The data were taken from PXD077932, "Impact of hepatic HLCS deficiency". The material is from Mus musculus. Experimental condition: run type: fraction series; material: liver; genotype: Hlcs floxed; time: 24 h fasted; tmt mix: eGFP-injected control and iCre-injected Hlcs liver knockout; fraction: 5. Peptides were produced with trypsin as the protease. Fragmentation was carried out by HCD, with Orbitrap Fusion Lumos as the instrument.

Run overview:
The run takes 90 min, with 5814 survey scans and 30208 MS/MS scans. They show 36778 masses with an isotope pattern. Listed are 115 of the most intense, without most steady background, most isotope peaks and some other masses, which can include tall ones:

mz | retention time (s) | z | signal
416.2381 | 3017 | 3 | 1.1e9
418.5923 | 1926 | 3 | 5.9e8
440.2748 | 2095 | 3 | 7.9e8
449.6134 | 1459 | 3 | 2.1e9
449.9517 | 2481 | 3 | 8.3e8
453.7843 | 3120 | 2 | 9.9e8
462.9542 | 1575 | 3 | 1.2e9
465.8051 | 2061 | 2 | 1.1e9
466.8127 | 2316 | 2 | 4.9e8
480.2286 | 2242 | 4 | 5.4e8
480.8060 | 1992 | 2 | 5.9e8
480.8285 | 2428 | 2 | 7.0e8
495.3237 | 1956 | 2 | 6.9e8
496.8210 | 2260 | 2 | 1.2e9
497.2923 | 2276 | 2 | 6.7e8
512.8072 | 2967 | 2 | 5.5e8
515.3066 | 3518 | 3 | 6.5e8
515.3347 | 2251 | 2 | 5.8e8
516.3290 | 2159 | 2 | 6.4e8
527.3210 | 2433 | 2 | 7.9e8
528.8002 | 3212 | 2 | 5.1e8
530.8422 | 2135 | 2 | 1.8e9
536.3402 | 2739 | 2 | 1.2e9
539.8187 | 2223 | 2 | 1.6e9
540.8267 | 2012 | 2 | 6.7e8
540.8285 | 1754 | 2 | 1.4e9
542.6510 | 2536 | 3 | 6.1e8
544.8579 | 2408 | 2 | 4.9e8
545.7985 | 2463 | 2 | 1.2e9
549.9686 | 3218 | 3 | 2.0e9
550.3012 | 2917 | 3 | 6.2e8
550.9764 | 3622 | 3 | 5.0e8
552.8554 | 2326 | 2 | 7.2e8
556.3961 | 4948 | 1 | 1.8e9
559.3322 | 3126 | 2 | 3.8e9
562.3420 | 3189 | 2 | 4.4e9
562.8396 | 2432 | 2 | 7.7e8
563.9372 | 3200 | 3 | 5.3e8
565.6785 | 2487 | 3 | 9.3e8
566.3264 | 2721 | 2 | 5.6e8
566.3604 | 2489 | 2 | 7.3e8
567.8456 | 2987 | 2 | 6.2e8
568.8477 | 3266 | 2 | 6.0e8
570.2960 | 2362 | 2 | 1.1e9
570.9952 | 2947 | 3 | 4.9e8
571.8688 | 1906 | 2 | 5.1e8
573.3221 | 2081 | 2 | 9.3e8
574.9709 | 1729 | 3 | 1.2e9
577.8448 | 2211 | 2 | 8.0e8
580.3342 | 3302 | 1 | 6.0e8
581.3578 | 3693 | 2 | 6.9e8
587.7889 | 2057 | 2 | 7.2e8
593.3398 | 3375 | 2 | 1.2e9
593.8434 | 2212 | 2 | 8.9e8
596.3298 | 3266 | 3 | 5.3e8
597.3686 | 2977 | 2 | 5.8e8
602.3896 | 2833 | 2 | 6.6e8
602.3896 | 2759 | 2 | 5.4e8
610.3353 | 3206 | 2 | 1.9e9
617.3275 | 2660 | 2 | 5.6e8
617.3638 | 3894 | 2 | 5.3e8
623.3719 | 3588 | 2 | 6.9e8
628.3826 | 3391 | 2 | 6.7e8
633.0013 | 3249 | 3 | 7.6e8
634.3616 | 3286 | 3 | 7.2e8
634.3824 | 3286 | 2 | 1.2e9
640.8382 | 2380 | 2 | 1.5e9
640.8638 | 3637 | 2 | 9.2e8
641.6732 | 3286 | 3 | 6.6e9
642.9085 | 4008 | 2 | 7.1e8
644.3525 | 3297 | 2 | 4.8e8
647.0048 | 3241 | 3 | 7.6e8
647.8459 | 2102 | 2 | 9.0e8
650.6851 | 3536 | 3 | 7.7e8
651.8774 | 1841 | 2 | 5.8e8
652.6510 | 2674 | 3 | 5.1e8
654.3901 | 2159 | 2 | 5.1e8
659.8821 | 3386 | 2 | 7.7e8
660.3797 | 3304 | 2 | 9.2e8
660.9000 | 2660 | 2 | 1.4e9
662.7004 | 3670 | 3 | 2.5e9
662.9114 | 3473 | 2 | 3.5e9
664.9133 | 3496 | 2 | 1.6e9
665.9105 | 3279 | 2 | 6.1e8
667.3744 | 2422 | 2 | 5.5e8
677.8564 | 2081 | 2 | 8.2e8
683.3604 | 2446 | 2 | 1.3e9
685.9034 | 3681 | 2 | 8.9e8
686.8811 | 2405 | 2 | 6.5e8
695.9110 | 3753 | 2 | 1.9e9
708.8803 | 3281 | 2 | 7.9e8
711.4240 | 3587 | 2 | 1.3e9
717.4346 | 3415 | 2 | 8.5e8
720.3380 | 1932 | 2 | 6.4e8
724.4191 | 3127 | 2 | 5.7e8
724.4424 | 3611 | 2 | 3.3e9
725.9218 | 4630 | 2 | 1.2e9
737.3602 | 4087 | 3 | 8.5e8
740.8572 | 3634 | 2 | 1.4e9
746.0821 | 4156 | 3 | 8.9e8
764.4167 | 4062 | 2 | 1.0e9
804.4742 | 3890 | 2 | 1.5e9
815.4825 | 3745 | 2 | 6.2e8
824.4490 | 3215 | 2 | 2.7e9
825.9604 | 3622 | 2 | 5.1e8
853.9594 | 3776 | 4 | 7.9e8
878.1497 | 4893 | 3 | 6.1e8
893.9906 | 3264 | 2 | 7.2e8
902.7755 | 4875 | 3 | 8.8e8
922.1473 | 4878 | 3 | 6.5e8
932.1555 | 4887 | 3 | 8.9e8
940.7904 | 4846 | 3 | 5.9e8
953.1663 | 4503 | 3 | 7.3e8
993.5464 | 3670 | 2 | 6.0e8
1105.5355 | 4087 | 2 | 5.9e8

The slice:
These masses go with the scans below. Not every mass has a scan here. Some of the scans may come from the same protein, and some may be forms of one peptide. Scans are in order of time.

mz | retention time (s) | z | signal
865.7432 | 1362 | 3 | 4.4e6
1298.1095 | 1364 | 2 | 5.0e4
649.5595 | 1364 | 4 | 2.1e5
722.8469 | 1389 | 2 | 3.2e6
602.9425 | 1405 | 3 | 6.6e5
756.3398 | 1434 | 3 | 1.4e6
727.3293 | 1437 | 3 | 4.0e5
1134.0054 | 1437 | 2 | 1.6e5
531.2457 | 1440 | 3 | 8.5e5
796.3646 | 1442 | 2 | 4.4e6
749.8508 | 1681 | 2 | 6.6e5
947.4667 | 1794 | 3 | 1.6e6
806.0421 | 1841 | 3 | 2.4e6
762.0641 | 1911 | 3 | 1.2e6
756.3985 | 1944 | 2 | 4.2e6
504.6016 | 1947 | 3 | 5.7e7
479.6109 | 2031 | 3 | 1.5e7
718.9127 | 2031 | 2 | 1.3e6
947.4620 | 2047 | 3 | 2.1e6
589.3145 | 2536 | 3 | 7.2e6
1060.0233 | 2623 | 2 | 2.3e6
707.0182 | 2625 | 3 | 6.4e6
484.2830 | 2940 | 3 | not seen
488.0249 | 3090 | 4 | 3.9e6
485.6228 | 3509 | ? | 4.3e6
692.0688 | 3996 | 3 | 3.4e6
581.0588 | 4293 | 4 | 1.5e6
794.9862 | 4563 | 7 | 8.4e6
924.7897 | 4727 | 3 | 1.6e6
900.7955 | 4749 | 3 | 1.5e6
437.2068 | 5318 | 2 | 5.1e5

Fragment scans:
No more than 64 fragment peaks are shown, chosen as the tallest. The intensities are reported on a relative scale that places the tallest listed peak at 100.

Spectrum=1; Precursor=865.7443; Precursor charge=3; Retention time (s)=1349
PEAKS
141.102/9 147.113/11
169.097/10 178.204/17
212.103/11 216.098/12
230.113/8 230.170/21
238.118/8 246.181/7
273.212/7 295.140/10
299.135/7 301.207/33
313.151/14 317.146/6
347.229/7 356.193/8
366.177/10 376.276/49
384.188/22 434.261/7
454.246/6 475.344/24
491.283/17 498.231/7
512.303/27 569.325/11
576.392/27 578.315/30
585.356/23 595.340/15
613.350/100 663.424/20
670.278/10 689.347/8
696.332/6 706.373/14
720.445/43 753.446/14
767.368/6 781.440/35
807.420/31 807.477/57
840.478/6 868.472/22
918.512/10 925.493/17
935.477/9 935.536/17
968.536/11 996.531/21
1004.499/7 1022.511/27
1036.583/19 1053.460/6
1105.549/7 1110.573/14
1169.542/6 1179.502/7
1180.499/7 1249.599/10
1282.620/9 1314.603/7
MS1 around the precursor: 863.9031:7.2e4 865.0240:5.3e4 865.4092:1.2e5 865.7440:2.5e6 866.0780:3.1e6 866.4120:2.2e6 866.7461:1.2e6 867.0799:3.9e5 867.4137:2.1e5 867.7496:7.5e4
Fragment ions:
- a2, 141.102
- b2, 169.097
- int ASG, 216.098
- cleaved tag, 230.170
- int PNT-H2O, 295.140
- int SQT-H2O, 299.135
- int PNT, 313.151
- int SQT, 317.146
- a4, 356.193
- b4-H2O, 366.177
- y1, 376.276
- b4, 384.188
- y2, 475.344
- int PASGAN, 498.231
- y3, 576.392
- y4, 663.424
- b8, 696.332
- y5, 720.445
- b9, 767.368
- y6, 807.477
- y7-NH3, 918.512
- y7, 935.536
- y8, 1036.583
- b12, 1053.460
- b14-H2O, 1179.502
- b14-H2O 13C, 1180.499
Sequence: APNTPASGANGDGSM(+15.99)SQTQSGSTVK(+229.16) (99%)
From: Protease 1 (P15636, Achromobacter lyticus), a common contaminant

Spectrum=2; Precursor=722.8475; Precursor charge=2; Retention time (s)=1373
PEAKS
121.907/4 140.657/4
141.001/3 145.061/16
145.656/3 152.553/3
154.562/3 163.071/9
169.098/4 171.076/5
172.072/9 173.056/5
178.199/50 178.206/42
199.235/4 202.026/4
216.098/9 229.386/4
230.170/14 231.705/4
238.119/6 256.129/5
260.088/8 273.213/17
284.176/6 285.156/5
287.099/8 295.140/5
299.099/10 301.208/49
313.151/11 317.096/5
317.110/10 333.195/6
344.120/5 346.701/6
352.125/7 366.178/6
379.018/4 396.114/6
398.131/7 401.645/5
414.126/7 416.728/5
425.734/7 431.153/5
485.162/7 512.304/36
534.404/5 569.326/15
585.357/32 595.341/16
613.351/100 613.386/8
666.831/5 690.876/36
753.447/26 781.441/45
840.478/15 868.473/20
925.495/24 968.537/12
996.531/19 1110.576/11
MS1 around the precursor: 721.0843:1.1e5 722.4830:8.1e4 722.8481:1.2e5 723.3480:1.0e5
Fragment ions:
- y2-H2O, 145.061
- y2, 163.071
- int PA, 169.098
- int NG, 172.072
- int GD, 173.056
- int NT, 216.098
- cleaved tag, 230.170
- int PAS-H2O, 238.119
- int PAS, 256.129
- y3-H2O, 260.088
- a1, 273.213
- int NGD, 287.099
- int PNT-H2O, 295.140
- b1, 301.208
- int PNT, 313.151
- y4-H2O, 317.110
- int NGDG, 344.120
- y5-H2O, 431.153
- b3, 512.304
- a4, 585.357
- b4-H2O, 595.341
- b4, 613.351
- a6, 753.447
- b6, 781.441
- a7, 840.478
- b7, 868.473
- b8, 925.495
- a9, 968.537
- b9, 996.531
- b10, 1110.576
Sequence: (+229.16)-APNTPASGANGDGS (99%)
From: Protease 1 (P15636, Achromobacter lyticus), a common contaminant

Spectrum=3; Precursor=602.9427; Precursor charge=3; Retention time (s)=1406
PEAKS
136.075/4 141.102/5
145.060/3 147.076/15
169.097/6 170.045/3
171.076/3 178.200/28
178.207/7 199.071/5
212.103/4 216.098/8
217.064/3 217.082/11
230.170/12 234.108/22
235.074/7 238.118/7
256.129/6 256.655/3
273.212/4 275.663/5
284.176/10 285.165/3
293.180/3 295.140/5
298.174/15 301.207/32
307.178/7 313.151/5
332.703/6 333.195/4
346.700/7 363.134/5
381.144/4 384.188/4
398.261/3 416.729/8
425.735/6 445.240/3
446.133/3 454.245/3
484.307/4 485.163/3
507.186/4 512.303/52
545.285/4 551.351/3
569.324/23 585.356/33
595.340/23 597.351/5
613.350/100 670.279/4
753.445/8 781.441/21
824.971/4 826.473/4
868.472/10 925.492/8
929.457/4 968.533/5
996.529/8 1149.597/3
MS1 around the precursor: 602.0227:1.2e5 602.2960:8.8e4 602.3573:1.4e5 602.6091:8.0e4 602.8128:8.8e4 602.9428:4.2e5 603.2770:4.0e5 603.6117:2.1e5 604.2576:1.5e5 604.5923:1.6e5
Relative to scan 2, the neutral mass is about 362.13 Da heavier. Shared peaks include that scan's b1, b3, b4, b6, b7, b8 and b9.
Fragment ions:
- int PA-CO, 141.102
- int SG, 145.060
- y1, 147.076
- int PA, 169.097
- int PN, 212.103
- y2-H2O, 216.098
- int SM(+15.99)-H2O, 217.064
- y2-NH3, 217.082
- cleaved tag, 230.170
- y2, 234.108
- int SM(+15.99), 235.074
- int PAS-H2O, 238.118
- int PAS, 256.129
- a1, 273.212
- int PNT-H2O, 295.140
- b1, 301.207
- int PNT, 313.151
- y3-H2O, 363.134
- y3, 381.144
- int NTPA, 384.188
- b2, 398.261
- a3, 484.307
- y5-H2O, 507.186
- b3, 512.303
- a4, 585.356
- b4-H2O, 595.340
- b4, 613.350
- a6, 753.445
- b6, 781.441
- b7, 868.472
- b8, 925.492
- a9, 968.533
- b9, 996.529
Sequence: (+229.16)-APNTPASGANGDGSM(+15.99)SQ (99%)
From: Protease 1 (P15636, Achromobacter lyticus), a common contaminant

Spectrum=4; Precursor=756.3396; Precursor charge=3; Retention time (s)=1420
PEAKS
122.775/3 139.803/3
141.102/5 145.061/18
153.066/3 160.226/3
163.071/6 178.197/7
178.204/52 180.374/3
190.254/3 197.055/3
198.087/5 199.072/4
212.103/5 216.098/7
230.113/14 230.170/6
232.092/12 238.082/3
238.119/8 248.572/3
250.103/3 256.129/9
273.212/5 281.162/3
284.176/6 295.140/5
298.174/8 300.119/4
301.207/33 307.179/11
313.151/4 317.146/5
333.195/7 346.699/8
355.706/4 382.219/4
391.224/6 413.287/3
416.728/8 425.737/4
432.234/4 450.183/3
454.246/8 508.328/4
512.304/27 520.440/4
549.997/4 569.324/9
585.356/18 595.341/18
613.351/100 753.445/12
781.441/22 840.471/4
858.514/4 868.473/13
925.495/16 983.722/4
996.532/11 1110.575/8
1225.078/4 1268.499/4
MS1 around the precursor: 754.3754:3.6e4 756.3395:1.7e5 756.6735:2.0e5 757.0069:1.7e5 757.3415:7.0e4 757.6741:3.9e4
Relative to scan 3, this peptide measures about 460.19 Da heavier. Recurring here: scan 3's b1, b3, b4, b6, b7, b8 and b9.
Fragment ions:
- y2-H2O, 145.061
- y2, 163.071
- int NT-H2O, 198.087
- int PN, 212.103
- int NT, 216.098
- int QT, 230.113
- cleaved tag, 230.170
- y3-H2O, 232.092
- int PAS-H2O, 238.119
- y3, 250.103
- int PAS, 256.129
- a1, 273.212
- int PNT-H2O, 295.140
- b1, 301.207
- int PNT, 313.151
- int SQT, 317.146
- b3, 512.304
- a4, 585.356
- b4-H2O, 595.341
- b4, 613.351
- a6, 753.445
- b6, 781.441
- b7, 868.473
- b8, 925.495
- b9, 996.532
- b10, 1110.575
Sequence: (+229.16)-APNTPASGANGDGSM(+15.99)SQTQSGS (90%)
From: Protease 1 (P15636, Achromobacter lyticus), a common contaminant

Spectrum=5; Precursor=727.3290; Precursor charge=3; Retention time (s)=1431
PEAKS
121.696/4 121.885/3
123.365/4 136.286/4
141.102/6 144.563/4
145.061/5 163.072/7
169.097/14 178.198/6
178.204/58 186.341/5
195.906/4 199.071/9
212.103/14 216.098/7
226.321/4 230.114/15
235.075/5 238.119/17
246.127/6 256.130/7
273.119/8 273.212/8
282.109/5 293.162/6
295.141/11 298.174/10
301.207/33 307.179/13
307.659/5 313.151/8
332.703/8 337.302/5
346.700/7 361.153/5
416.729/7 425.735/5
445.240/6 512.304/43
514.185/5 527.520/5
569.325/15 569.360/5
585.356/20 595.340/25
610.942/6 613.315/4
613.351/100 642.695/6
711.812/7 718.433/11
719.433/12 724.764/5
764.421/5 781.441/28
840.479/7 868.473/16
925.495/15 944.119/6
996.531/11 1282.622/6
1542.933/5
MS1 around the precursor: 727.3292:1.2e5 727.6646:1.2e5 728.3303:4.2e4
Relative to scan 4, the neutral mass is about 87.03 Da lighter. Recurring here: scan 4's b1, b3, b4, b6, b7, b8 and b9. Shifted by that mass: that scan's y3 to 163.072 (y2 here).
Fragment ions:
- int PA-CO, 141.102
- y2-H2O, 145.061
- y2, 163.072
- int PA, 169.097
- int PN, 212.103
- int NT, 216.098
- int QT, 230.114
- int SM(+15.99), 235.075
- int PAS-H2O, 238.119
- int PAS, 256.130
- y3-H2O, 273.119
- a1, 273.212
- int PNT-H2O, 295.141
- b1, 301.207
- int PNT, 313.151
- b3, 512.304
- a4, 585.356
- b4-H2O, 595.340
- b4, 613.351
- b6-NH3, 764.421
- b6, 781.441
- a7, 840.479
- b7, 868.473
- b8, 925.495
- b9, 996.531
- b12, 1282.622
Sequence: (+229.16)-APNTPASGANGDGSM(+15.99)SQTQSG (90%)
From: Protease 1 (P15636, Achromobacter lyticus), a common contaminant

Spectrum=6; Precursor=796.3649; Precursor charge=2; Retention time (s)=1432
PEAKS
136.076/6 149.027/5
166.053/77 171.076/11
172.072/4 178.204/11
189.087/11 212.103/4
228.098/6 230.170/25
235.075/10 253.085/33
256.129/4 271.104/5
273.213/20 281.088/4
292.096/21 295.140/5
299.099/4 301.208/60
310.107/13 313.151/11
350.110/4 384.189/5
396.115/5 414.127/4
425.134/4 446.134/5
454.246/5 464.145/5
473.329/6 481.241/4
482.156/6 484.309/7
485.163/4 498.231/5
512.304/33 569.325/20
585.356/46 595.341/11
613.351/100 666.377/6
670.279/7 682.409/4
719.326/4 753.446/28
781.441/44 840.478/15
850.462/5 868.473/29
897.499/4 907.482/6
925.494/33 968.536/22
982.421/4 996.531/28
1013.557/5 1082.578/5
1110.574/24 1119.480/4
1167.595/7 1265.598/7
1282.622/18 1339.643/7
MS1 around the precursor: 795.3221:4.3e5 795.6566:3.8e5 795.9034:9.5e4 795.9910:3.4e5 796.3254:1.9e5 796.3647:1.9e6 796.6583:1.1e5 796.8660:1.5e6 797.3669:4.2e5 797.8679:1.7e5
Relative to scan 3, the neutral mass is about 215.09 Da lighter. The peaks in common include scan 3's b1, b3, b4, b6, b7, b8 and b9. Moved by the same mass: that scan's y3 to 166.053 (y1 here).
Fragment ions:
- y1, 166.053
- int NG, 172.072
- y2-CH4SO, 189.087
- int PN, 212.103
- cleaved tag, 230.170
- y2-H2O, 235.075
- y2, 253.085
- int PAS, 256.129
- a1, 273.213
- y3-H2O, 292.096
- int PNT-H2O, 295.140
- b1, 301.208
- y3, 310.107
- int PNT, 313.151
- int NTPA, 384.189
- y4, 425.134
- y5-H2O, 464.145
- int PNTPA, 481.241
- y5, 482.156
- a3, 484.309
- int PASGAN, 498.231
- b3, 512.304
- a4, 585.356
- b4-H2O, 595.341
- b4, 613.351
- a6, 753.446
- b6, 781.441
- a7, 840.478
- b7-H2O, 850.462
- b7, 868.473
- a8, 897.499
- b8-H2O, 907.482
- b8, 925.494
- a9, 968.536
- b9, 996.531
- a10, 1082.578
- b10, 1110.574
- b11, 1167.595
- b12-NH3, 1265.598
- b12, 1282.622
- b13, 1339.643
Sequence: (+229.16)-APNTPASGANGDGSM(+15.99) (99%)
From: Protease 1 (P15636, Achromobacter lyticus), a common contaminant

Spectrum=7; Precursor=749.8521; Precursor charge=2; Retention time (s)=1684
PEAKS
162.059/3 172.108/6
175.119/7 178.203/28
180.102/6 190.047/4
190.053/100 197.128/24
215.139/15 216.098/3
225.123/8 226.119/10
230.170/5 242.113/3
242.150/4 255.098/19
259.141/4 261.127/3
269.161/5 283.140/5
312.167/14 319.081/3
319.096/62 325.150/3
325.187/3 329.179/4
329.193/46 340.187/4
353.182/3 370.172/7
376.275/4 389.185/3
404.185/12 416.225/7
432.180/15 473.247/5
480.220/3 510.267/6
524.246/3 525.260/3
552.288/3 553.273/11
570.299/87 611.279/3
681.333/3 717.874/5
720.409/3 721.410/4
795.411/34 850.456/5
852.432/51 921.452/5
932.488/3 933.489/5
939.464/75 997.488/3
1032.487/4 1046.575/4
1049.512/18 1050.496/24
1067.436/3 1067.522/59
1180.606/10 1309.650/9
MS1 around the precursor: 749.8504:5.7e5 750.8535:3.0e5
Fragment ions:
- a1, 162.059
- y1, 175.119
- b1, 190.053
- int QS, 216.098
- int PQ, 226.119
- int SGP, 242.113
- int IQ, 242.150
- b2-CH4SO, 255.098
- int GPQ, 283.140
- y3-NH3, 312.167
- b2, 319.096
- int IQS, 329.179
- y3, 329.193
- int QSGP, 370.172
- a3, 404.185
- y4, 416.225
- b3, 432.180
- y5, 473.247
- y11-H2O²⁺, 525.260
- y6-H2O, 552.288
- y6-NH3, 553.273
- y6, 570.299
- y7-NH3, 681.333
- y8, 795.411
- y9, 852.432
- y10-H2O, 921.452
- y10, 939.464
- y11-H2O, 1049.512
- y11-NH3, 1050.496
- y11, 1067.522
- y12, 1180.606
- y13, 1309.650
Sequence: (+42.01)-M(+15.99)EIQSGPQPGSPGR (99%)
From: Tubulin--tyrosine ligase-like protein 12 (Ttll12, Q3UDE2)

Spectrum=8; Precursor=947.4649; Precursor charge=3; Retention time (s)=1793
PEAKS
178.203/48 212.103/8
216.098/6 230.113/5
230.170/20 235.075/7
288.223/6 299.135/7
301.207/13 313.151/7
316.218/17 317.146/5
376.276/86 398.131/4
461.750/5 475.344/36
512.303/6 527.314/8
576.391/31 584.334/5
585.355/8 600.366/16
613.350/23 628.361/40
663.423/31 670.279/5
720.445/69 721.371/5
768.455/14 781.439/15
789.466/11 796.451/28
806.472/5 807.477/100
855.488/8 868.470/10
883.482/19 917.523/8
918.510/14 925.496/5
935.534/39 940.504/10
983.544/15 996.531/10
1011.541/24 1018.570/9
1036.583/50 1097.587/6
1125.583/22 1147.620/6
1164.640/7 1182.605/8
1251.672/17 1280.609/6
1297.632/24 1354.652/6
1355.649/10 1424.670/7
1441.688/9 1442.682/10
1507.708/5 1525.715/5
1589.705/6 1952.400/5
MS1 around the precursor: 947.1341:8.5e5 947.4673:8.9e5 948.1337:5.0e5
Relative to scan 1, this peptide measures about 245.16 Da heavier. Shared peaks include that scan's y1, y2, y3, y4, y5, y6, y7 and y8.
Fragment ions:
- int PN, 212.103
- int NT, 216.098
- int QT, 230.113
- cleaved tag, 230.170
- int SQT-H2O, 299.135
- b1, 301.207
- int PNT, 313.151
- int SQT, 317.146
- y1, 376.276
- y2, 475.344
- b3, 512.303
- y3, 576.391
- a4, 585.355
- b4, 613.350
- y4, 663.423
- y5, 720.445
- b6, 781.439
- y6-H2O, 789.466
- y6, 807.477
- b7, 868.470
- y7-H2O, 917.523
- y7-NH3, 918.510
- b8, 925.496
- y7, 935.534
- b9, 996.531
- y8-H2O, 1018.570
- y8, 1036.583
- y9-NH3, 1147.620
- y9, 1164.640
- y10, 1251.672
- b15, 1589.705
Sequence: (+229.16)-APNTPASGANGDGSM(+31.99)SQTQSGSTVK(+229.16) (75%)
From: Protease 1 (P15636, Achromobacter lyticus), a common contaminant, if the peptide is right

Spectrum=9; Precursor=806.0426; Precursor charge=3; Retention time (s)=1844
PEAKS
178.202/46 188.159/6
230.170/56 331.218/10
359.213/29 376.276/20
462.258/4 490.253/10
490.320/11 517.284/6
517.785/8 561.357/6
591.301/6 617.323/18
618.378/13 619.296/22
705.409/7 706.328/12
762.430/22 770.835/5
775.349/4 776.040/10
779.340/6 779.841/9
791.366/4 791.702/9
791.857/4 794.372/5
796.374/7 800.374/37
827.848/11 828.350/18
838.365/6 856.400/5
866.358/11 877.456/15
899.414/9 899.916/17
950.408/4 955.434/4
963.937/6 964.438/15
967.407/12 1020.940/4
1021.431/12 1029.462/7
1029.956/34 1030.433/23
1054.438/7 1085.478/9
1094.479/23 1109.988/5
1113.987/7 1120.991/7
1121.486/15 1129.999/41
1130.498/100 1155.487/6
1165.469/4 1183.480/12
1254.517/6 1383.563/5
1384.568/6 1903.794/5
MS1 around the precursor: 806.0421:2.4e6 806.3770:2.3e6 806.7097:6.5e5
Fragment ions:
- cleaved tag, 230.170
- a1, 331.218
- b1, 359.213
- y1, 376.276
- a2, 462.258
- b2, 490.253
- y2, 490.320
- y8²⁺, 517.284
- y3, 561.357
- a3, 591.301
- y10²⁺, 617.323
- y4, 618.378
- b3, 619.296
- y5, 705.409
- b4, 706.328
- y6, 762.430
- parent-NH3³⁺, 800.374
- b12²⁺, 827.848
- b12²⁺ 13C, 828.350
- a5, 838.365
- b5, 866.358
- y7, 877.456
- y15²⁺, 899.414
- y15²⁺ 13C, 899.916
- y16²⁺, 963.937
- b6, 967.407
- y17²⁺, 1029.462
- b7, 1054.438
- a8, 1155.487
- b8-H2O, 1165.469
- b8, 1183.480
- b9, 1254.517
- b10, 1383.563
- b10 13C, 1384.568
Sequence: (+229.16)-EMESC(+57.02)TSEAERDGSGANK(+229.16) (99%)
From: Proline dehydrogenase 1, mitochondrial (Prodh, Q9WU79)

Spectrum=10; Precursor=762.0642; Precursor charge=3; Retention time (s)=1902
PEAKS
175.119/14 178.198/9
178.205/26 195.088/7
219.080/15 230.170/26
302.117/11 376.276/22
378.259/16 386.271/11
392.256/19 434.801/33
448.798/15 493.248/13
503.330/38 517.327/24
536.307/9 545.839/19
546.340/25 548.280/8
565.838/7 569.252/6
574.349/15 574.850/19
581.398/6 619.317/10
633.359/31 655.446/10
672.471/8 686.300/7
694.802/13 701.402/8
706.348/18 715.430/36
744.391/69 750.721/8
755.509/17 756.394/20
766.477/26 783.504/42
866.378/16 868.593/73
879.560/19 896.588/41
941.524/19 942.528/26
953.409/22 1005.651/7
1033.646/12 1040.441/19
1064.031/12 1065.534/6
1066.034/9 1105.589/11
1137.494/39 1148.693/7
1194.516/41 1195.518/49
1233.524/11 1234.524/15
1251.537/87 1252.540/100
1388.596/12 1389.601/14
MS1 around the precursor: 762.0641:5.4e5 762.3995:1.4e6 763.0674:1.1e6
Fragment ions:
- y1, 175.119
- int HG, 195.088
- cleaved tag, 230.170
- b1, 386.271
- b5²⁺, 392.256
- b6²⁺, 448.798
- b7²⁺, 517.327
- b8²⁺, 545.839
- b8²⁺ 13C, 546.340
- y5, 548.280
- b9-NH3²⁺, 565.838
- y11²⁺, 569.252
- b9²⁺, 574.349
- b9²⁺ 13C, 574.850
- b3-NH3, 581.398
- y6, 619.317
- b4, 655.446
- y14²⁺, 694.802
- y7, 706.348
- a5, 755.509
- parent-NH3³⁺, 756.394
- b5-NH3, 766.477
- b5, 783.504
- y8, 866.378
- a6, 868.593
- b6-NH3, 879.560
- b6, 896.588
- y9, 953.409
- a7, 1005.651
- b7, 1033.646
- y10, 1040.441
- y11, 1137.494
- y12, 1194.516
- y12 13C, 1195.518
- y13-H2O, 1233.524
- y13-H2O 13C, 1234.524
- y13, 1251.537
- y13 13C, 1252.540
- y14, 1388.596
- y14 13C, 1389.601
Sequence: (+229.16)-RVLGQLHGGPSSC(+57.02)SATGTNR (99%)
From: Protease 1 (P15636, Achromobacter lyticus), a common contaminant

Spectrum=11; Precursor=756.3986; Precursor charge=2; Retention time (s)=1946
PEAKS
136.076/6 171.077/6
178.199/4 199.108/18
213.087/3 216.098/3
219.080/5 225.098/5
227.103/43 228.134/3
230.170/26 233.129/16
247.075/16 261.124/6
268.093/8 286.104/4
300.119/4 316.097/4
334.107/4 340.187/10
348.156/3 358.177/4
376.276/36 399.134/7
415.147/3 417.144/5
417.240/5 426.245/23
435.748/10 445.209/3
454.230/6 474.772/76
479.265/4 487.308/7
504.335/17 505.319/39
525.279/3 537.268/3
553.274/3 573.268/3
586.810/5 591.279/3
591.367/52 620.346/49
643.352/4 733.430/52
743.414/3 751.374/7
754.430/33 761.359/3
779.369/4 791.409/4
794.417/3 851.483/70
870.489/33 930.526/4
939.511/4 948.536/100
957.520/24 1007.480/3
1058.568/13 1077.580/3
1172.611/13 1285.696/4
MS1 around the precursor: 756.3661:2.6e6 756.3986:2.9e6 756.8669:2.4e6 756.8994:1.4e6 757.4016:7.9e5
Fragment ions:
- a2, 199.108
- int NT, 216.098
- int SH, 225.098
- b2, 227.103
- int IN, 228.134
- cleaved tag, 230.170
- b3, 340.187
- y1, 376.276
- y5²⁺, 435.748
- b4, 454.230
- y6²⁺, 479.265
- y2-H2O, 487.308
- y2, 505.319
- b5-H2O, 537.268
- y8²⁺, 586.810
- y3, 620.346
- y9²⁺, 643.352
- y4, 733.430
- a7, 751.374
- b7-H2O, 761.359
- b7, 779.369
- y5, 870.489
- y6-H2O, 939.511
- y6, 957.520
- b9, 1007.480
- y7, 1058.568
- y8, 1172.611
- y9, 1285.696
Sequence: PEINTSHLDEK(+229.16) (99%)
From: Isopentenyl-diphosphate Delta-isomerase 1 (Idi1, P58044)

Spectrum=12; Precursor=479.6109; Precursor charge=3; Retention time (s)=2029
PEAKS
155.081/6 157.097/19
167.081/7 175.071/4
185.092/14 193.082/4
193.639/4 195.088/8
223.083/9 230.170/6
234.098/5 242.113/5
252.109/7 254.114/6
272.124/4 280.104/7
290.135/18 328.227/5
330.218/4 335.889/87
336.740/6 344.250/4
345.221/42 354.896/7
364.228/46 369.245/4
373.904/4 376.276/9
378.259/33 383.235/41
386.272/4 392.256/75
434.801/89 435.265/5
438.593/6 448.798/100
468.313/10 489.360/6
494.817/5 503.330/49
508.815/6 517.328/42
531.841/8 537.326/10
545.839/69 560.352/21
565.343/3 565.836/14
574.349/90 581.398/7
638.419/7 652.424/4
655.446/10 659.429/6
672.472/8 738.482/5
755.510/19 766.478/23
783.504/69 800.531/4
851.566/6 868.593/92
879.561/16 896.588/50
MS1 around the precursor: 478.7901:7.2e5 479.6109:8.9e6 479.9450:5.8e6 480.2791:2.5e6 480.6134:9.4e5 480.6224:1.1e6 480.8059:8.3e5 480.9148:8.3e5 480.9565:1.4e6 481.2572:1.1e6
Against scan 10, the neutral mass is about 847.36 Da lighter. Recurring here: scan 10's b4, b5, b5²⁺, b6, b6²⁺, b7²⁺, b8²⁺ and b9²⁺. Moved by the same mass: scan 10's y10 to 193.082 (y2 here), y11 to 290.135 (y3 here).
Fragment ions:
- int GP, 155.081
- int PS-CO, 157.097
- int PS-H2O, 167.081
- y2-H2O, 175.071
- int PS, 185.092
- y2, 193.082
- b1²⁺, 193.639
- int HG, 195.088
- cleaved tag, 230.170
- int GPS, 242.113
- int HGG, 252.109
- y3-H2O, 272.124
- y3, 290.135
- b4²⁺, 328.227
- b1, 386.272
- b5²⁺, 392.256
- b6²⁺, 448.798
- b2-NH3, 468.313
- b7-NH3²⁺, 508.815
- b7²⁺, 517.328
- b8-NH3²⁺, 537.326
- b8²⁺, 545.839
- b9-H2O²⁺, 565.343
- b9-NH3²⁺, 565.836
- b9²⁺, 574.349
- b3-NH3, 581.398
- b4-NH3, 638.419
- b4, 655.446
- a5, 755.510
- b5-NH3, 766.478
- b5, 783.504
- a6, 868.593
- b6-NH3, 879.561
- b6, 896.588
Sequence: (+229.16)-RVLGQLHGGPSS (99%)
From: Protease 1 (P15636, Achromobacter lyticus), a common contaminant

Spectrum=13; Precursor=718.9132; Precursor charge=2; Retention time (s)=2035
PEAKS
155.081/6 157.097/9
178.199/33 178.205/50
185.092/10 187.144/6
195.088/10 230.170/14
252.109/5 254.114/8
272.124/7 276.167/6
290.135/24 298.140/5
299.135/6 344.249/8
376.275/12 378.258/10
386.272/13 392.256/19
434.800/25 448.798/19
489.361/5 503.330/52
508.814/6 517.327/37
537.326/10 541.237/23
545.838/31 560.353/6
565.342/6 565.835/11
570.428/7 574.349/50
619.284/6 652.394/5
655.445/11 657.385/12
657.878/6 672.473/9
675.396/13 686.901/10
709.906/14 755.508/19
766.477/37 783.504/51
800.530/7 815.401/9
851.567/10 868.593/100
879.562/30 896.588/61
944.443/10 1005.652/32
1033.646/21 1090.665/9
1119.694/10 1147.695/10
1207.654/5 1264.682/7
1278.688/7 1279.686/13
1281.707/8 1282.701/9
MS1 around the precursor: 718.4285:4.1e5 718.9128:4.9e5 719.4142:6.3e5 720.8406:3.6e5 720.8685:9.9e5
Same neutral mass as scan 12, in a different charge state and at about the same time. Recurring here: that scan's b4, b5, b6, b6²⁺, b7²⁺, b8²⁺, b9²⁺ and y3.
Fragment ions:
- int GP, 155.081
- int PS-CO, 157.097
- int PS, 185.092
- int HG, 195.088
- cleaved tag, 230.170
- int HGG, 252.109
- y3-H2O, 272.124
- y3, 290.135
- int GGPS, 299.135
- b1, 386.272
- b6²⁺, 448.798
- b7-NH3²⁺, 508.814
- b7²⁺, 517.327
- b8-NH3²⁺, 537.326
- y6, 541.237
- b8²⁺, 545.838
- b9-H2O²⁺, 565.342
- b9-NH3²⁺, 565.835
- a3, 570.428
- b9²⁺, 574.349
- b4, 655.445
- b11-H2O²⁺, 657.385
- b11-NH3²⁺, 657.878
- parent-H2O²⁺, 709.906
- a5, 755.508
- b5-NH3, 766.477
- b5, 783.504
- a6, 868.593
- b6-NH3, 879.562
- b6, 896.588
- a7, 1005.652
- b7, 1033.646
- b8, 1090.665
- a9, 1119.694
- b9, 1147.695
Sequence: (+229.16)-RVLGQLHGGPSS (99%)
From: Protease 1 (P15636, Achromobacter lyticus), a common contaminant

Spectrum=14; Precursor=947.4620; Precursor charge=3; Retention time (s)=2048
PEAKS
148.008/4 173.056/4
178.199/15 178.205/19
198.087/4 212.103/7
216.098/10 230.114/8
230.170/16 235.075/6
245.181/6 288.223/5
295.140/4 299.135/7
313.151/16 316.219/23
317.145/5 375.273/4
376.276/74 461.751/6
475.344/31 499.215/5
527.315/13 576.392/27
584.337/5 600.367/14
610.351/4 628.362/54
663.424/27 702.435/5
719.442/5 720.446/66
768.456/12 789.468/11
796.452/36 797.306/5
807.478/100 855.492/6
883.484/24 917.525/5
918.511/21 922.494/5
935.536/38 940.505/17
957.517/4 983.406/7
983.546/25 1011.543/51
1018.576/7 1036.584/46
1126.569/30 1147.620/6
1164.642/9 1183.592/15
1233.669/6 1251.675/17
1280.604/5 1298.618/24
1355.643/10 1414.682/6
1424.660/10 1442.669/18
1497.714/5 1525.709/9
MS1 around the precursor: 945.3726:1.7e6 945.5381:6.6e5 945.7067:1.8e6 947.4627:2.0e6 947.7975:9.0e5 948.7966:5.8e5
Fragment ions:
- int GD, 173.056
- int NT-H2O, 198.087
- int QT-H2O, 212.103
- int NT, 216.098
- int QT, 230.114
- cleaved tag, 230.170
- int SM(+15.99), 235.075
- int NTP-H2O, 295.140
- int SQT-H2O, 299.135
- int NTP, 313.151
- int SQT, 317.145
- y1, 376.276
- y2, 475.344
- y3, 576.392
- y4, 663.424
- y5-H2O, 702.435
- y5, 720.446
- y6-H2O, 789.468
- y6, 807.478
- y7-H2O, 917.525
- y7-NH3, 918.511
- y7, 935.536
- y8-H2O, 1018.576
- y8, 1036.584
- b10, 1126.569
- y9-NH3, 1147.620
- y9, 1164.642
- b11, 1183.592
- y10-H2O, 1233.669
- y10, 1251.675
- b12-H2O, 1280.604
- b12, 1298.618
- b13, 1355.643
- a14, 1414.682
- b14-H2O, 1424.660
- b14, 1442.669
- b15-CH4SO, 1525.709
Sequence: (+229.16)-AP(+15.99)NTPASGANGDGSM(+15.99)SQTQSGSTVK(+229.16) (35%); alternatively (+229.16)-APNTP(+15.99)ASGANGDGSM(+15.99)SQTQSGSTVK(+229.16) (35%)
From: Protease 1 (P15636, Achromobacter lyticus), a common contaminant, if the peptide is right

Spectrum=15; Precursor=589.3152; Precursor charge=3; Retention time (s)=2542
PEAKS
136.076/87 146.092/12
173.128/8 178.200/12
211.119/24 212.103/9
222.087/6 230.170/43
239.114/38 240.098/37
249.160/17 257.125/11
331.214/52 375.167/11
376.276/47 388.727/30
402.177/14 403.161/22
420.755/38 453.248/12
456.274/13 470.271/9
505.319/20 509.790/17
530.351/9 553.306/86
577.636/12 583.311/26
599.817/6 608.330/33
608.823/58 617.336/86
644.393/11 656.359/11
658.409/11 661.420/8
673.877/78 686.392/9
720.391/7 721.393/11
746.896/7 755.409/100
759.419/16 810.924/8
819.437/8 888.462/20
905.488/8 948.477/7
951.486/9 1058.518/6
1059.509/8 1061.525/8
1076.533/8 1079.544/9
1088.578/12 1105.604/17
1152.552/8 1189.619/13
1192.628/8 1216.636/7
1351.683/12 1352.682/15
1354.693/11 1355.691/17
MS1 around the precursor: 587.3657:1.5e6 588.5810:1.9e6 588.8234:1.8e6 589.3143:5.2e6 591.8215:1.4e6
Fragment ions:
- Y immonium, 136.076
- cleaved tag, 230.170
- b2-H2O, 239.114
- b2-NH3, 240.098
- b2, 257.125
- y3²⁺, 331.214
- y1, 376.276
- y4²⁺, 388.727
- b3-H2O, 402.177
- b3-NH3, 403.161
- y5²⁺, 453.248
- y2, 505.319
- y6²⁺, 509.790
- y7²⁺, 553.306
- parent-H2O³⁺, 583.311
- y8-H2O²⁺, 608.330
- y8-NH3²⁺, 608.823
- y8²⁺, 617.336
- y3-NH3, 644.393
- y3, 661.420
- y9²⁺, 673.877
- y10-NH3²⁺, 746.896
- y10²⁺, 755.409
- y4-NH3, 759.419
- y11-NH3²⁺, 810.924
- y11²⁺, 819.437
- y5-NH3, 888.462
- y5, 905.488
- y7-NH3, 1088.578
- y7, 1105.604
- y8-NH3, 1216.636
Sequence: QQYLQSIEDREK(+229.16) (99%)
From: Succinate dehydrogenase [ubiquinone] iron-sulfur subunit, mitochondrial (Sdhb, Q9CQA3)

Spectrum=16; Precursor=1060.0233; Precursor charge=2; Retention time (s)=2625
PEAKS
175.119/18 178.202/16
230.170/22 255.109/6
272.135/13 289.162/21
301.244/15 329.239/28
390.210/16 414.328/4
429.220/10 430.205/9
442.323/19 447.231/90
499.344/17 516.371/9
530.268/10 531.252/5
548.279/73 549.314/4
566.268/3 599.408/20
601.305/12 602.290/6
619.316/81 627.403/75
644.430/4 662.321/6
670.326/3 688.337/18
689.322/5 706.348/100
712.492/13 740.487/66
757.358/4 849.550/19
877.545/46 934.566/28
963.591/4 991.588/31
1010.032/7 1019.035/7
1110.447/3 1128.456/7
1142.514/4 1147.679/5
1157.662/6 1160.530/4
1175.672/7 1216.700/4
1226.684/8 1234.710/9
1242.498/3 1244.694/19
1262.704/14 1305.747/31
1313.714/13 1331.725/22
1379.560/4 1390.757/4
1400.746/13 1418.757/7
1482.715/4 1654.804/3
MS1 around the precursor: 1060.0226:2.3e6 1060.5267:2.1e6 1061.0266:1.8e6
Compared with scan 10, this peptide measures about 165.14 Da lighter. Shared peaks include scan 10's y1, y5, y6 and y7.
Fragment ions:
- y1, 175.119
- cleaved tag, 230.170
- y2-NH3, 272.135
- y2, 289.162
- a1, 301.244
- b1, 329.239
- y3, 390.210
- a2, 414.328
- y4-H2O, 429.220
- y4-NH3, 430.205
- b2, 442.323
- y4, 447.231
- b3, 499.344
- y5-H2O, 530.268
- y5-NH3, 531.252
- y5, 548.279
- a4, 599.408
- y6-H2O, 601.305
- y6-NH3, 602.290
- y6, 619.316
- b4, 627.403
- y7-H2O, 688.337
- y7-NH3, 689.322
- y7, 706.348
- a5, 712.492
- b5, 740.487
- a6, 849.550
- b6, 877.545
- b7, 934.566
- a8, 963.591
- b8, 991.588
- y11-H2O, 1110.447
- y11, 1128.456
- a10, 1147.679
- b10-H2O, 1157.662
- b10, 1175.672
- a11, 1234.710
- y13, 1242.498
- b11-H2O, 1244.694
- b11, 1262.704
- y14, 1379.560
- b13-H2O, 1482.715
- b15-H2O, 1654.804
Sequence: (+229.16)-VLGQLHGGPSSC(+47.98)SATGTNR (90%)
From: Protease 1 (P15636, Achromobacter lyticus), a common contaminant

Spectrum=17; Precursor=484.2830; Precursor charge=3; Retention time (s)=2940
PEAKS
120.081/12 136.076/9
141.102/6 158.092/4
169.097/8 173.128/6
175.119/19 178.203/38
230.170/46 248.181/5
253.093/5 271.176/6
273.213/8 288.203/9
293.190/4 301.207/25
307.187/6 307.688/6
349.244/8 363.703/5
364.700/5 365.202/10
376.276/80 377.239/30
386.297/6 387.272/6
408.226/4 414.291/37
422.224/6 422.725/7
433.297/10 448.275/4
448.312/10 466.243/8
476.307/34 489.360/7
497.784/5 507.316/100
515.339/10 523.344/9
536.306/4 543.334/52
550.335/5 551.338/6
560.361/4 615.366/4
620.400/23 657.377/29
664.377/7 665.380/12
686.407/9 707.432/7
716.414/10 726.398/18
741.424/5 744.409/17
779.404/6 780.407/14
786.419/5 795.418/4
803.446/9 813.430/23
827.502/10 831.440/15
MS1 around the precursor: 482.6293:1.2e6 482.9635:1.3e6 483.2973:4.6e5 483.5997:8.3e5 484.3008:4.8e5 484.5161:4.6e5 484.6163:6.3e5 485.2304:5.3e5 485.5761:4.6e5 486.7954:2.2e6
Fragment ions:
- cleaved tag, 230.170
- a1, 273.213
- b1, 301.207
- y1, 376.276
- a2, 386.297
- b2, 414.291
- y2, 507.316
- a3, 515.339
- b3, 543.334
- y3, 620.400
- b4, 657.377
- y4, 707.432
- a5, 716.414
- b5-H2O, 726.398
- b5, 744.409
- a6, 803.446
- b6-H2O, 813.430
- b6, 831.440
Sequence: (+229.16)-ALENSSIMK(+229.16) (99%)
From: Proline dehydrogenase 1, mitochondrial (Prodh, Q9WU79)

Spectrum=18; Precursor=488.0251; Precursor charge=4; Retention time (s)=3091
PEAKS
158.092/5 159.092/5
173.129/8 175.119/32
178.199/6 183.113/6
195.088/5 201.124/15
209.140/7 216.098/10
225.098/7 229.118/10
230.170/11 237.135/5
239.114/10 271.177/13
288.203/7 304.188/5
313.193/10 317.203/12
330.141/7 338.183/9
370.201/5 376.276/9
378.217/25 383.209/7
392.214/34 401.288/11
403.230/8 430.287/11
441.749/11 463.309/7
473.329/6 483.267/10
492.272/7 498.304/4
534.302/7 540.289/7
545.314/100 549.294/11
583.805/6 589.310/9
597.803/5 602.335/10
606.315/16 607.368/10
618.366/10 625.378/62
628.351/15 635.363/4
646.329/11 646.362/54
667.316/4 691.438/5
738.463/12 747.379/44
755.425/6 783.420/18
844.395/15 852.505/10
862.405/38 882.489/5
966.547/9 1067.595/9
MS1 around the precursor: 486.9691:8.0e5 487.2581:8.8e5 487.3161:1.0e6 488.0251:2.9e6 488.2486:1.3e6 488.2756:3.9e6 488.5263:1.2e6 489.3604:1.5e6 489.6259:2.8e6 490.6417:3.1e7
Fragment ions:
- y1-NH3, 158.092
- int VT-CO, 173.129
- y1, 175.119
- int VT-H2O, 183.113
- int VT, 201.124
- int HV-CO, 209.140
- int TN, 216.098
- int HS, 225.098
- int LD, 229.118
- cleaved tag, 230.170
- int HV, 237.135
- int TH, 239.114
- y2-NH3, 271.177
- y2, 288.203
- y5-H2O²⁺, 304.188
- y5²⁺, 313.193
- b1, 317.203
- int TNN, 330.141
- int THV, 338.183
- b5-H2O²⁺, 383.209
- b5²⁺, 392.214
- y3, 401.288
- b2, 430.287
- b6²⁺, 441.749
- b7-H2O²⁺, 483.267
- b7²⁺, 492.272
- y9²⁺, 534.302
- b8-H2O²⁺, 540.289
- b3, 545.314
- b8²⁺, 549.294
- b9-NH3²⁺, 597.803
- b9²⁺, 606.315
- y5-H2O, 607.368
- a4, 618.366
- y5, 625.378
- b4-H2O, 628.351
- b4, 646.362
- y6, 738.463
- a5, 755.425
- b5, 783.420
- y7, 852.505
- b6, 882.489
- y8, 966.547
- y9, 1067.595
Sequence: (+229.16)-SLDTHVTNNLHSIIR (99%)
From: Tubulin--tyrosine ligase-like protein 12 (Ttll12, Q3UDE2)

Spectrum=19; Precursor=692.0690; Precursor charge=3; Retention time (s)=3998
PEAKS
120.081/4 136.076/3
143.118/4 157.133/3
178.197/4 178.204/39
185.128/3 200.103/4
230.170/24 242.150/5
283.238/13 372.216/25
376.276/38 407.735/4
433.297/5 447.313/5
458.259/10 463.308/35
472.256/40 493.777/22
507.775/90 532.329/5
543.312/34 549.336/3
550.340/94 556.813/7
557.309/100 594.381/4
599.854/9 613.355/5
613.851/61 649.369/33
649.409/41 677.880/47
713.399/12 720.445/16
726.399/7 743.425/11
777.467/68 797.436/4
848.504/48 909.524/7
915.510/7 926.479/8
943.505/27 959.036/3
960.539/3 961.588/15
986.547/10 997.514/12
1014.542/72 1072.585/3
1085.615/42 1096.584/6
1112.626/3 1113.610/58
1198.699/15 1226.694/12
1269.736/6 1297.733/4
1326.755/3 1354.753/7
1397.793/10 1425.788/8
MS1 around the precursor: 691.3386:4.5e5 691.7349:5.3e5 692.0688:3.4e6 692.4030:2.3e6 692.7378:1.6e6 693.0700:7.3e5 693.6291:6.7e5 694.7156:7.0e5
Fragment ions:
- int LA-CO, 157.133
- int LA, 185.128
- int AGA, 200.103
- cleaved tag, 230.170
- int LAG, 242.150
- b4²⁺, 372.216
- y1, 376.276
- b5²⁺, 407.735
- y2, 463.308
- b6²⁺, 472.256
- b7²⁺, 507.775
- y3-H2O, 532.329
- y3, 550.340
- b8²⁺, 557.309
- b9²⁺, 613.851
- b10²⁺, 649.369
- y4, 649.409
- b11²⁺, 677.880
- b12²⁺, 713.399
- y5, 720.445
- b4-NH3, 726.399
- b4, 743.425
- y6, 777.467
- b5-NH3, 797.436
- y7, 848.504
- a6, 915.510
- b6-NH3, 926.479
- b6, 943.505
- y8, 961.588
- a7, 986.547
- b7-NH3, 997.514
- b7, 1014.542
- a8, 1085.615
- b8-NH3, 1096.584
- b8, 1113.610
- a9, 1198.699
- b9, 1226.694
- a10, 1269.736
- b10, 1297.733
- a11, 1326.755
- b11, 1354.753
- a12, 1397.793
- b12, 1425.788
Sequence: (+229.16)-LREDAEAVLAGAVSSK(+229.16) (99%)
From: Mitochondrial coenzyme A transporter SLC25A42 (Slc25a42, Q8R0Y8)

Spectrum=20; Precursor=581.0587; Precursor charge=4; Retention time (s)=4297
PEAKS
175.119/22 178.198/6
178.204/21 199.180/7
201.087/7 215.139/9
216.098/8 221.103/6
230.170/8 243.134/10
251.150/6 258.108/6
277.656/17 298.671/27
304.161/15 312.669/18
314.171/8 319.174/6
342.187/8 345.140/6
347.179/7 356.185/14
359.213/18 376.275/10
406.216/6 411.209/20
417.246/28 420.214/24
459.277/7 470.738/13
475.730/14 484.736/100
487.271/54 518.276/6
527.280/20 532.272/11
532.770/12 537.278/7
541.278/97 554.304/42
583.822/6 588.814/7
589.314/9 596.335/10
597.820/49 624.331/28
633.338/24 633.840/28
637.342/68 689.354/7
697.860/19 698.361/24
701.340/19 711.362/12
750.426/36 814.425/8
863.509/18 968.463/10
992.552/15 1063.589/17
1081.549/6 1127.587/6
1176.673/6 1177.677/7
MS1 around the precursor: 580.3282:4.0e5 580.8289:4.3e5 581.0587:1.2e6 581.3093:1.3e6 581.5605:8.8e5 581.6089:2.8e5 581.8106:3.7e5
Fragment ions:
- y1, 175.119
- int AE, 201.087
- int EL-CO, 215.139
- int SQ, 216.098
- cleaved tag, 230.170
- int EL, 243.134
- int HL, 251.150
- int QE, 258.108
- y4²⁺, 277.656
- y2, 304.161
- b3²⁺, 312.669
- int LAE, 314.171
- int SQE, 345.140
- b4-H2O²⁺, 347.179
- b4²⁺, 356.185
- b1, 359.213
- b5-H2O²⁺, 411.209
- y3, 417.246
- b5²⁺, 420.214
- a2, 459.277
- b6-H2O²⁺, 475.730
- b6²⁺, 484.736
- b2, 487.271
- b7-H2O²⁺, 532.272
- b7-H2O²⁺ 13C, 532.770
- y4-NH3, 537.278
- b7²⁺, 541.278
- y4, 554.304
- b8-H2O²⁺, 588.814
- b8-H2O²⁺ 13C, 589.314
- a3, 596.335
- b8²⁺, 597.820
- b3, 624.331
- b9²⁺, 633.338
- b9²⁺ 13C, 633.840
- y5-CH4SO, 637.342
- b10²⁺, 697.860
- b10²⁺ 13C, 698.361
- y5, 701.340
- b4, 711.362
- y6-CH4SO, 750.426
- y6, 814.425
- y7-CH4SO, 863.509
- b6, 968.463
- y8-CH4SO, 992.552
- y9-CH4SO, 1063.589
- b7, 1081.549
- y9, 1127.587
- y10-CH4SO, 1176.673
- y10-CH4SO 13C, 1177.677
Sequence: (+229.16)-EQHSQELLAELLM(+15.99)HLER (99%)
From: FAST kinase domain-containing protein 4 (Tbrg4, Q91YM4)

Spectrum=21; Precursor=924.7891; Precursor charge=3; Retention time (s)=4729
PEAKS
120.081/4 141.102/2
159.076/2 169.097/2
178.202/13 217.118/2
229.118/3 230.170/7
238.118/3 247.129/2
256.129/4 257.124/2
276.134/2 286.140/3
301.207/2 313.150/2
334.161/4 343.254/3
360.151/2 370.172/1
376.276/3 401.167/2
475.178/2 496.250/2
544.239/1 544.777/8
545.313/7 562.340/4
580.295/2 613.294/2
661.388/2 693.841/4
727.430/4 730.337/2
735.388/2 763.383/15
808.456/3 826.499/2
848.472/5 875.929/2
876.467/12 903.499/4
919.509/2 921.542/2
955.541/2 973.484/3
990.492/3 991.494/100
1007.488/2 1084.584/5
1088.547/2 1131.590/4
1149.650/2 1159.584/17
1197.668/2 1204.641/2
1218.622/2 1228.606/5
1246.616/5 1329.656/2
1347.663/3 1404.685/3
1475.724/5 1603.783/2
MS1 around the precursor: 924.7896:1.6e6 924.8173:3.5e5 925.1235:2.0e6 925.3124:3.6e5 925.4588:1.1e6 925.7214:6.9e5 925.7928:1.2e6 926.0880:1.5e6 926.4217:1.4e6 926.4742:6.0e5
Fragment ions:
- F immonium, 120.081
- cleaved tag, 230.170
- b1, 301.207
- b5, 661.388
- y6, 730.337
- b6, 808.456
- b7, 921.542
- b9, 1149.650
Sequence: (+229.16)-AFGVGFILDYGVEEDLSPEEAER at M+1 (65%)
From: Proline dehydrogenase 1, mitochondrial (Prodh, Q9WU79), if the peptide is right

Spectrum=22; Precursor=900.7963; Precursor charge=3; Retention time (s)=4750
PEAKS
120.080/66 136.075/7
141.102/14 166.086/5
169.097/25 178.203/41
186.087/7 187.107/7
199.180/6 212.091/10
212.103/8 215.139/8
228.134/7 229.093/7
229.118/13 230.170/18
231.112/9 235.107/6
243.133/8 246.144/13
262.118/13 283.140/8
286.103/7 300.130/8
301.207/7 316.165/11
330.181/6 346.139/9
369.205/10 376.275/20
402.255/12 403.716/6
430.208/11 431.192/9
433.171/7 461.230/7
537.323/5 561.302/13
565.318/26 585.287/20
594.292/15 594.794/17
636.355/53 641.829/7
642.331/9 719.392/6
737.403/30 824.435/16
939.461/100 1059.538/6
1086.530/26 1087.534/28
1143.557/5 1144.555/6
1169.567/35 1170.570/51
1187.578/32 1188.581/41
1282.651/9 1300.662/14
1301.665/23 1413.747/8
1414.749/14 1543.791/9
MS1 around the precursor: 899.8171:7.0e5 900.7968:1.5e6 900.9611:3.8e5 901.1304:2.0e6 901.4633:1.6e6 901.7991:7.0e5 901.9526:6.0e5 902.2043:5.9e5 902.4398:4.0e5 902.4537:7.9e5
Fragment ions:
- F immonium, 120.080
- Y immonium, 136.075
- int PA-CO, 141.102
- int PA, 169.097
- int NA, 186.087
- int NP, 212.103
- int TL, 215.139
- y2-H2O, 228.134
- int NN, 229.093
- y2-NH3, 229.118
- cleaved tag, 230.170
- int YA, 235.107
- int LE, 243.133
- y2, 246.144
- int FN, 262.118
- int ANP, 283.140
- int NNA, 300.130
- b1, 301.207
- int PAF, 316.165
- b2, 402.255
- int NPAF, 430.208
- a3, 537.323
- y5, 561.302
- b3, 565.318
- b4, 636.355
- b5-H2O, 719.392
- b5, 737.403
- b6, 824.435
- b7, 939.461
- b8, 1086.530
- b8 13C, 1087.534
- b9-H2O, 1169.567
- b9-H2O 13C, 1170.570
- b9, 1187.578
- b9 13C, 1188.581
- b10-H2O, 1282.651
- b10, 1300.662
- b11, 1413.747
- b11 13C, 1414.749
Sequence: (+229.16)-ATYATSDFTLLELNNAANPAFNL (99%)
From: Protease 1 (P15636, Achromobacter lyticus), a common contaminant

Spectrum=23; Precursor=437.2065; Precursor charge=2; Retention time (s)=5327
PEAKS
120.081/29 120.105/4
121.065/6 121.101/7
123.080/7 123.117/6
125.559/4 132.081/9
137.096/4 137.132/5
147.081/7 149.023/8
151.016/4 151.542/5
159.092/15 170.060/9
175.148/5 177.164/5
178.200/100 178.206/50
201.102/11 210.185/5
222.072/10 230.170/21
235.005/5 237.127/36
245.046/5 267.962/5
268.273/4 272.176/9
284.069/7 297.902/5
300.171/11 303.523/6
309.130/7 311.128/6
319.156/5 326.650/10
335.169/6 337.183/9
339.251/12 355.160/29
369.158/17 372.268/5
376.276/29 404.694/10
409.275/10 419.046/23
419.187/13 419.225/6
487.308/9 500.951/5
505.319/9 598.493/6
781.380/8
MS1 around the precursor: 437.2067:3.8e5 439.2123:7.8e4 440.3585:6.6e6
Fragment ions: nothing assigned
Sequence: no peptide assigned

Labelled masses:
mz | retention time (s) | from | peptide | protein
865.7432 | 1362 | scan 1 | APNTPASGANGDGSM(+15.99)SQTQSGSTVK(+229.16) | Protease 1 (P15636) of Achromobacter lyticus, a contaminant
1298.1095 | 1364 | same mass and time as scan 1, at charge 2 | APNTPASGANGDGSM(+15.99)SQTQSGSTVK(+229.16) | Protease 1 (P15636) of Achromobacter lyticus, a contaminant
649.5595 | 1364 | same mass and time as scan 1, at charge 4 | APNTPASGANGDGSM(+15.99)SQTQSGSTVK(+229.16) | Protease 1 (P15636) of Achromobacter lyticus, a contaminant
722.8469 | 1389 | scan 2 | (+229.16)-APNTPASGANGDGS | Protease 1 (P15636) of Achromobacter lyticus, a contaminant
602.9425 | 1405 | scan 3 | (+229.16)-APNTPASGANGDGSM(+15.99)SQ | Protease 1 (P15636) of Achromobacter lyticus, a contaminant
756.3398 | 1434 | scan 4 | (+229.16)-APNTPASGANGDGSM(+15.99)SQTQSGS | Protease 1 (P15636) of Achromobacter lyticus, a contaminant
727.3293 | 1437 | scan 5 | (+229.16)-APNTPASGANGDGSM(+15.99)SQTQSG | Protease 1 (P15636) of Achromobacter lyticus, a contaminant
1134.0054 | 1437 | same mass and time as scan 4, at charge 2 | (+229.16)-APNTPASGANGDGSM(+15.99)SQTQSGS | Protease 1 (P15636) of Achromobacter lyticus, a contaminant
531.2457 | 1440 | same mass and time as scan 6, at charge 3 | (+229.16)-APNTPASGANGDGSM(+15.99) | Protease 1 (P15636) of Achromobacter lyticus, a contaminant
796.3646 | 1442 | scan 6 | (+229.16)-APNTPASGANGDGSM(+15.99) | Protease 1 (P15636) of Achromobacter lyticus, a contaminant
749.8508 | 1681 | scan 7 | (+42.01)-M(+15.99)EIQSGPQPGSPGR | Ttll12
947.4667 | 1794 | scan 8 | (+229.16)-APNTPASGANGDGSM(+31.99)SQTQSGSTVK(+229.16) (uncertain) | Protease 1 (P15636) of Achromobacter lyticus, a contaminant, if the peptide is right
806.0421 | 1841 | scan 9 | (+229.16)-EMESC(+57.02)TSEAERDGSGANK(+229.16) | Prodh
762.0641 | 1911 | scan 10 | (+229.16)-RVLGQLHGGPSSC(+57.02)SATGTNR | Protease 1 (P15636) of Achromobacter lyticus, a contaminant
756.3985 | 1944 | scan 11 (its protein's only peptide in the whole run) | PEINTSHLDEK(+229.16) | Idi1 (rests on one peptide)
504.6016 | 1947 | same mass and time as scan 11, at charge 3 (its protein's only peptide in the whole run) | PEINTSHLDEK(+229.16) | Idi1 (rests on one peptide)
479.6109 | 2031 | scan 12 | (+229.16)-RVLGQLHGGPSS | Protease 1 (P15636) of Achromobacter lyticus, a contaminant
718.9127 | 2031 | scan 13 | (+229.16)-RVLGQLHGGPSS | Protease 1 (P15636) of Achromobacter lyticus, a contaminant
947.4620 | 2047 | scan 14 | (+229.16)-AP(+15.99)NTPASGANGDGSM(+15.99)SQTQSGSTVK(+229.16) (only a guess) | Protease 1 (P15636) of Achromobacter lyticus, a contaminant, if the peptide is right
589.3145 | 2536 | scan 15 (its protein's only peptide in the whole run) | QQYLQSIEDREK(+229.16) | Sdhb (rests on one peptide)
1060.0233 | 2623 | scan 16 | (+229.16)-VLGQLHGGPSSC(+47.98)SATGTNR | Protease 1 (P15636) of Achromobacter lyticus, a contaminant
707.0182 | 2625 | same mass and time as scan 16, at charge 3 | (+229.16)-VLGQLHGGPSSC(+47.98)SATGTNR | Protease 1 (P15636) of Achromobacter lyticus, a contaminant
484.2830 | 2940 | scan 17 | (+229.16)-ALENSSIMK(+229.16) | Prodh
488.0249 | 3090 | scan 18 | (+229.16)-SLDTHVTNNLHSIIR | Ttll12
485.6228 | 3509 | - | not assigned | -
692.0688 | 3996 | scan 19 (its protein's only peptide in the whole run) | (+229.16)-LREDAEAVLAGAVSSK(+229.16) | Slc25a42 (rests on one peptide)
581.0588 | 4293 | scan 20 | (+229.16)-EQHSQELLAELLM(+15.99)HLER | Tbrg4
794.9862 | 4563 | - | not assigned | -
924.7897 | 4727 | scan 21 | (+229.16)-AFGVGFILDYGVEEDLSPEEAER at M+1 (uncertain) | Prodh, if the peptide is right
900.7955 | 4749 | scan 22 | (+229.16)-ATYATSDFTLLELNNAANPAFNL | Protease 1 (P15636) of Achromobacter lyticus, a contaminant
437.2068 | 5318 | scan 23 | not assigned | -

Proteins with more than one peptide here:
- Scans 1, 2, 3, 4, 5, 6, 10, 12, 13, 16 and 22: 10 peptides of Protease 1 (P15636, Achromobacter lyticus), a common contaminant. These scans cover residues 287-334 and 409-428 of its 653 residues. Scans 8 and 14 may belong here too.
- Scans 7 and 18: 2 peptides of Tubulin--tyrosine ligase-like protein 12 (Ttll12, Q3UDE2). These scans cover residues 1-14 and 421-435 of its 639 residues.
- Scans 9 and 17: 2 peptides of Proline dehydrogenase 1, mitochondrial (Prodh, Q9WU79). These scans cover residues 158-175 and 564-572 of its 599 residues. Scan 21 may belong here too.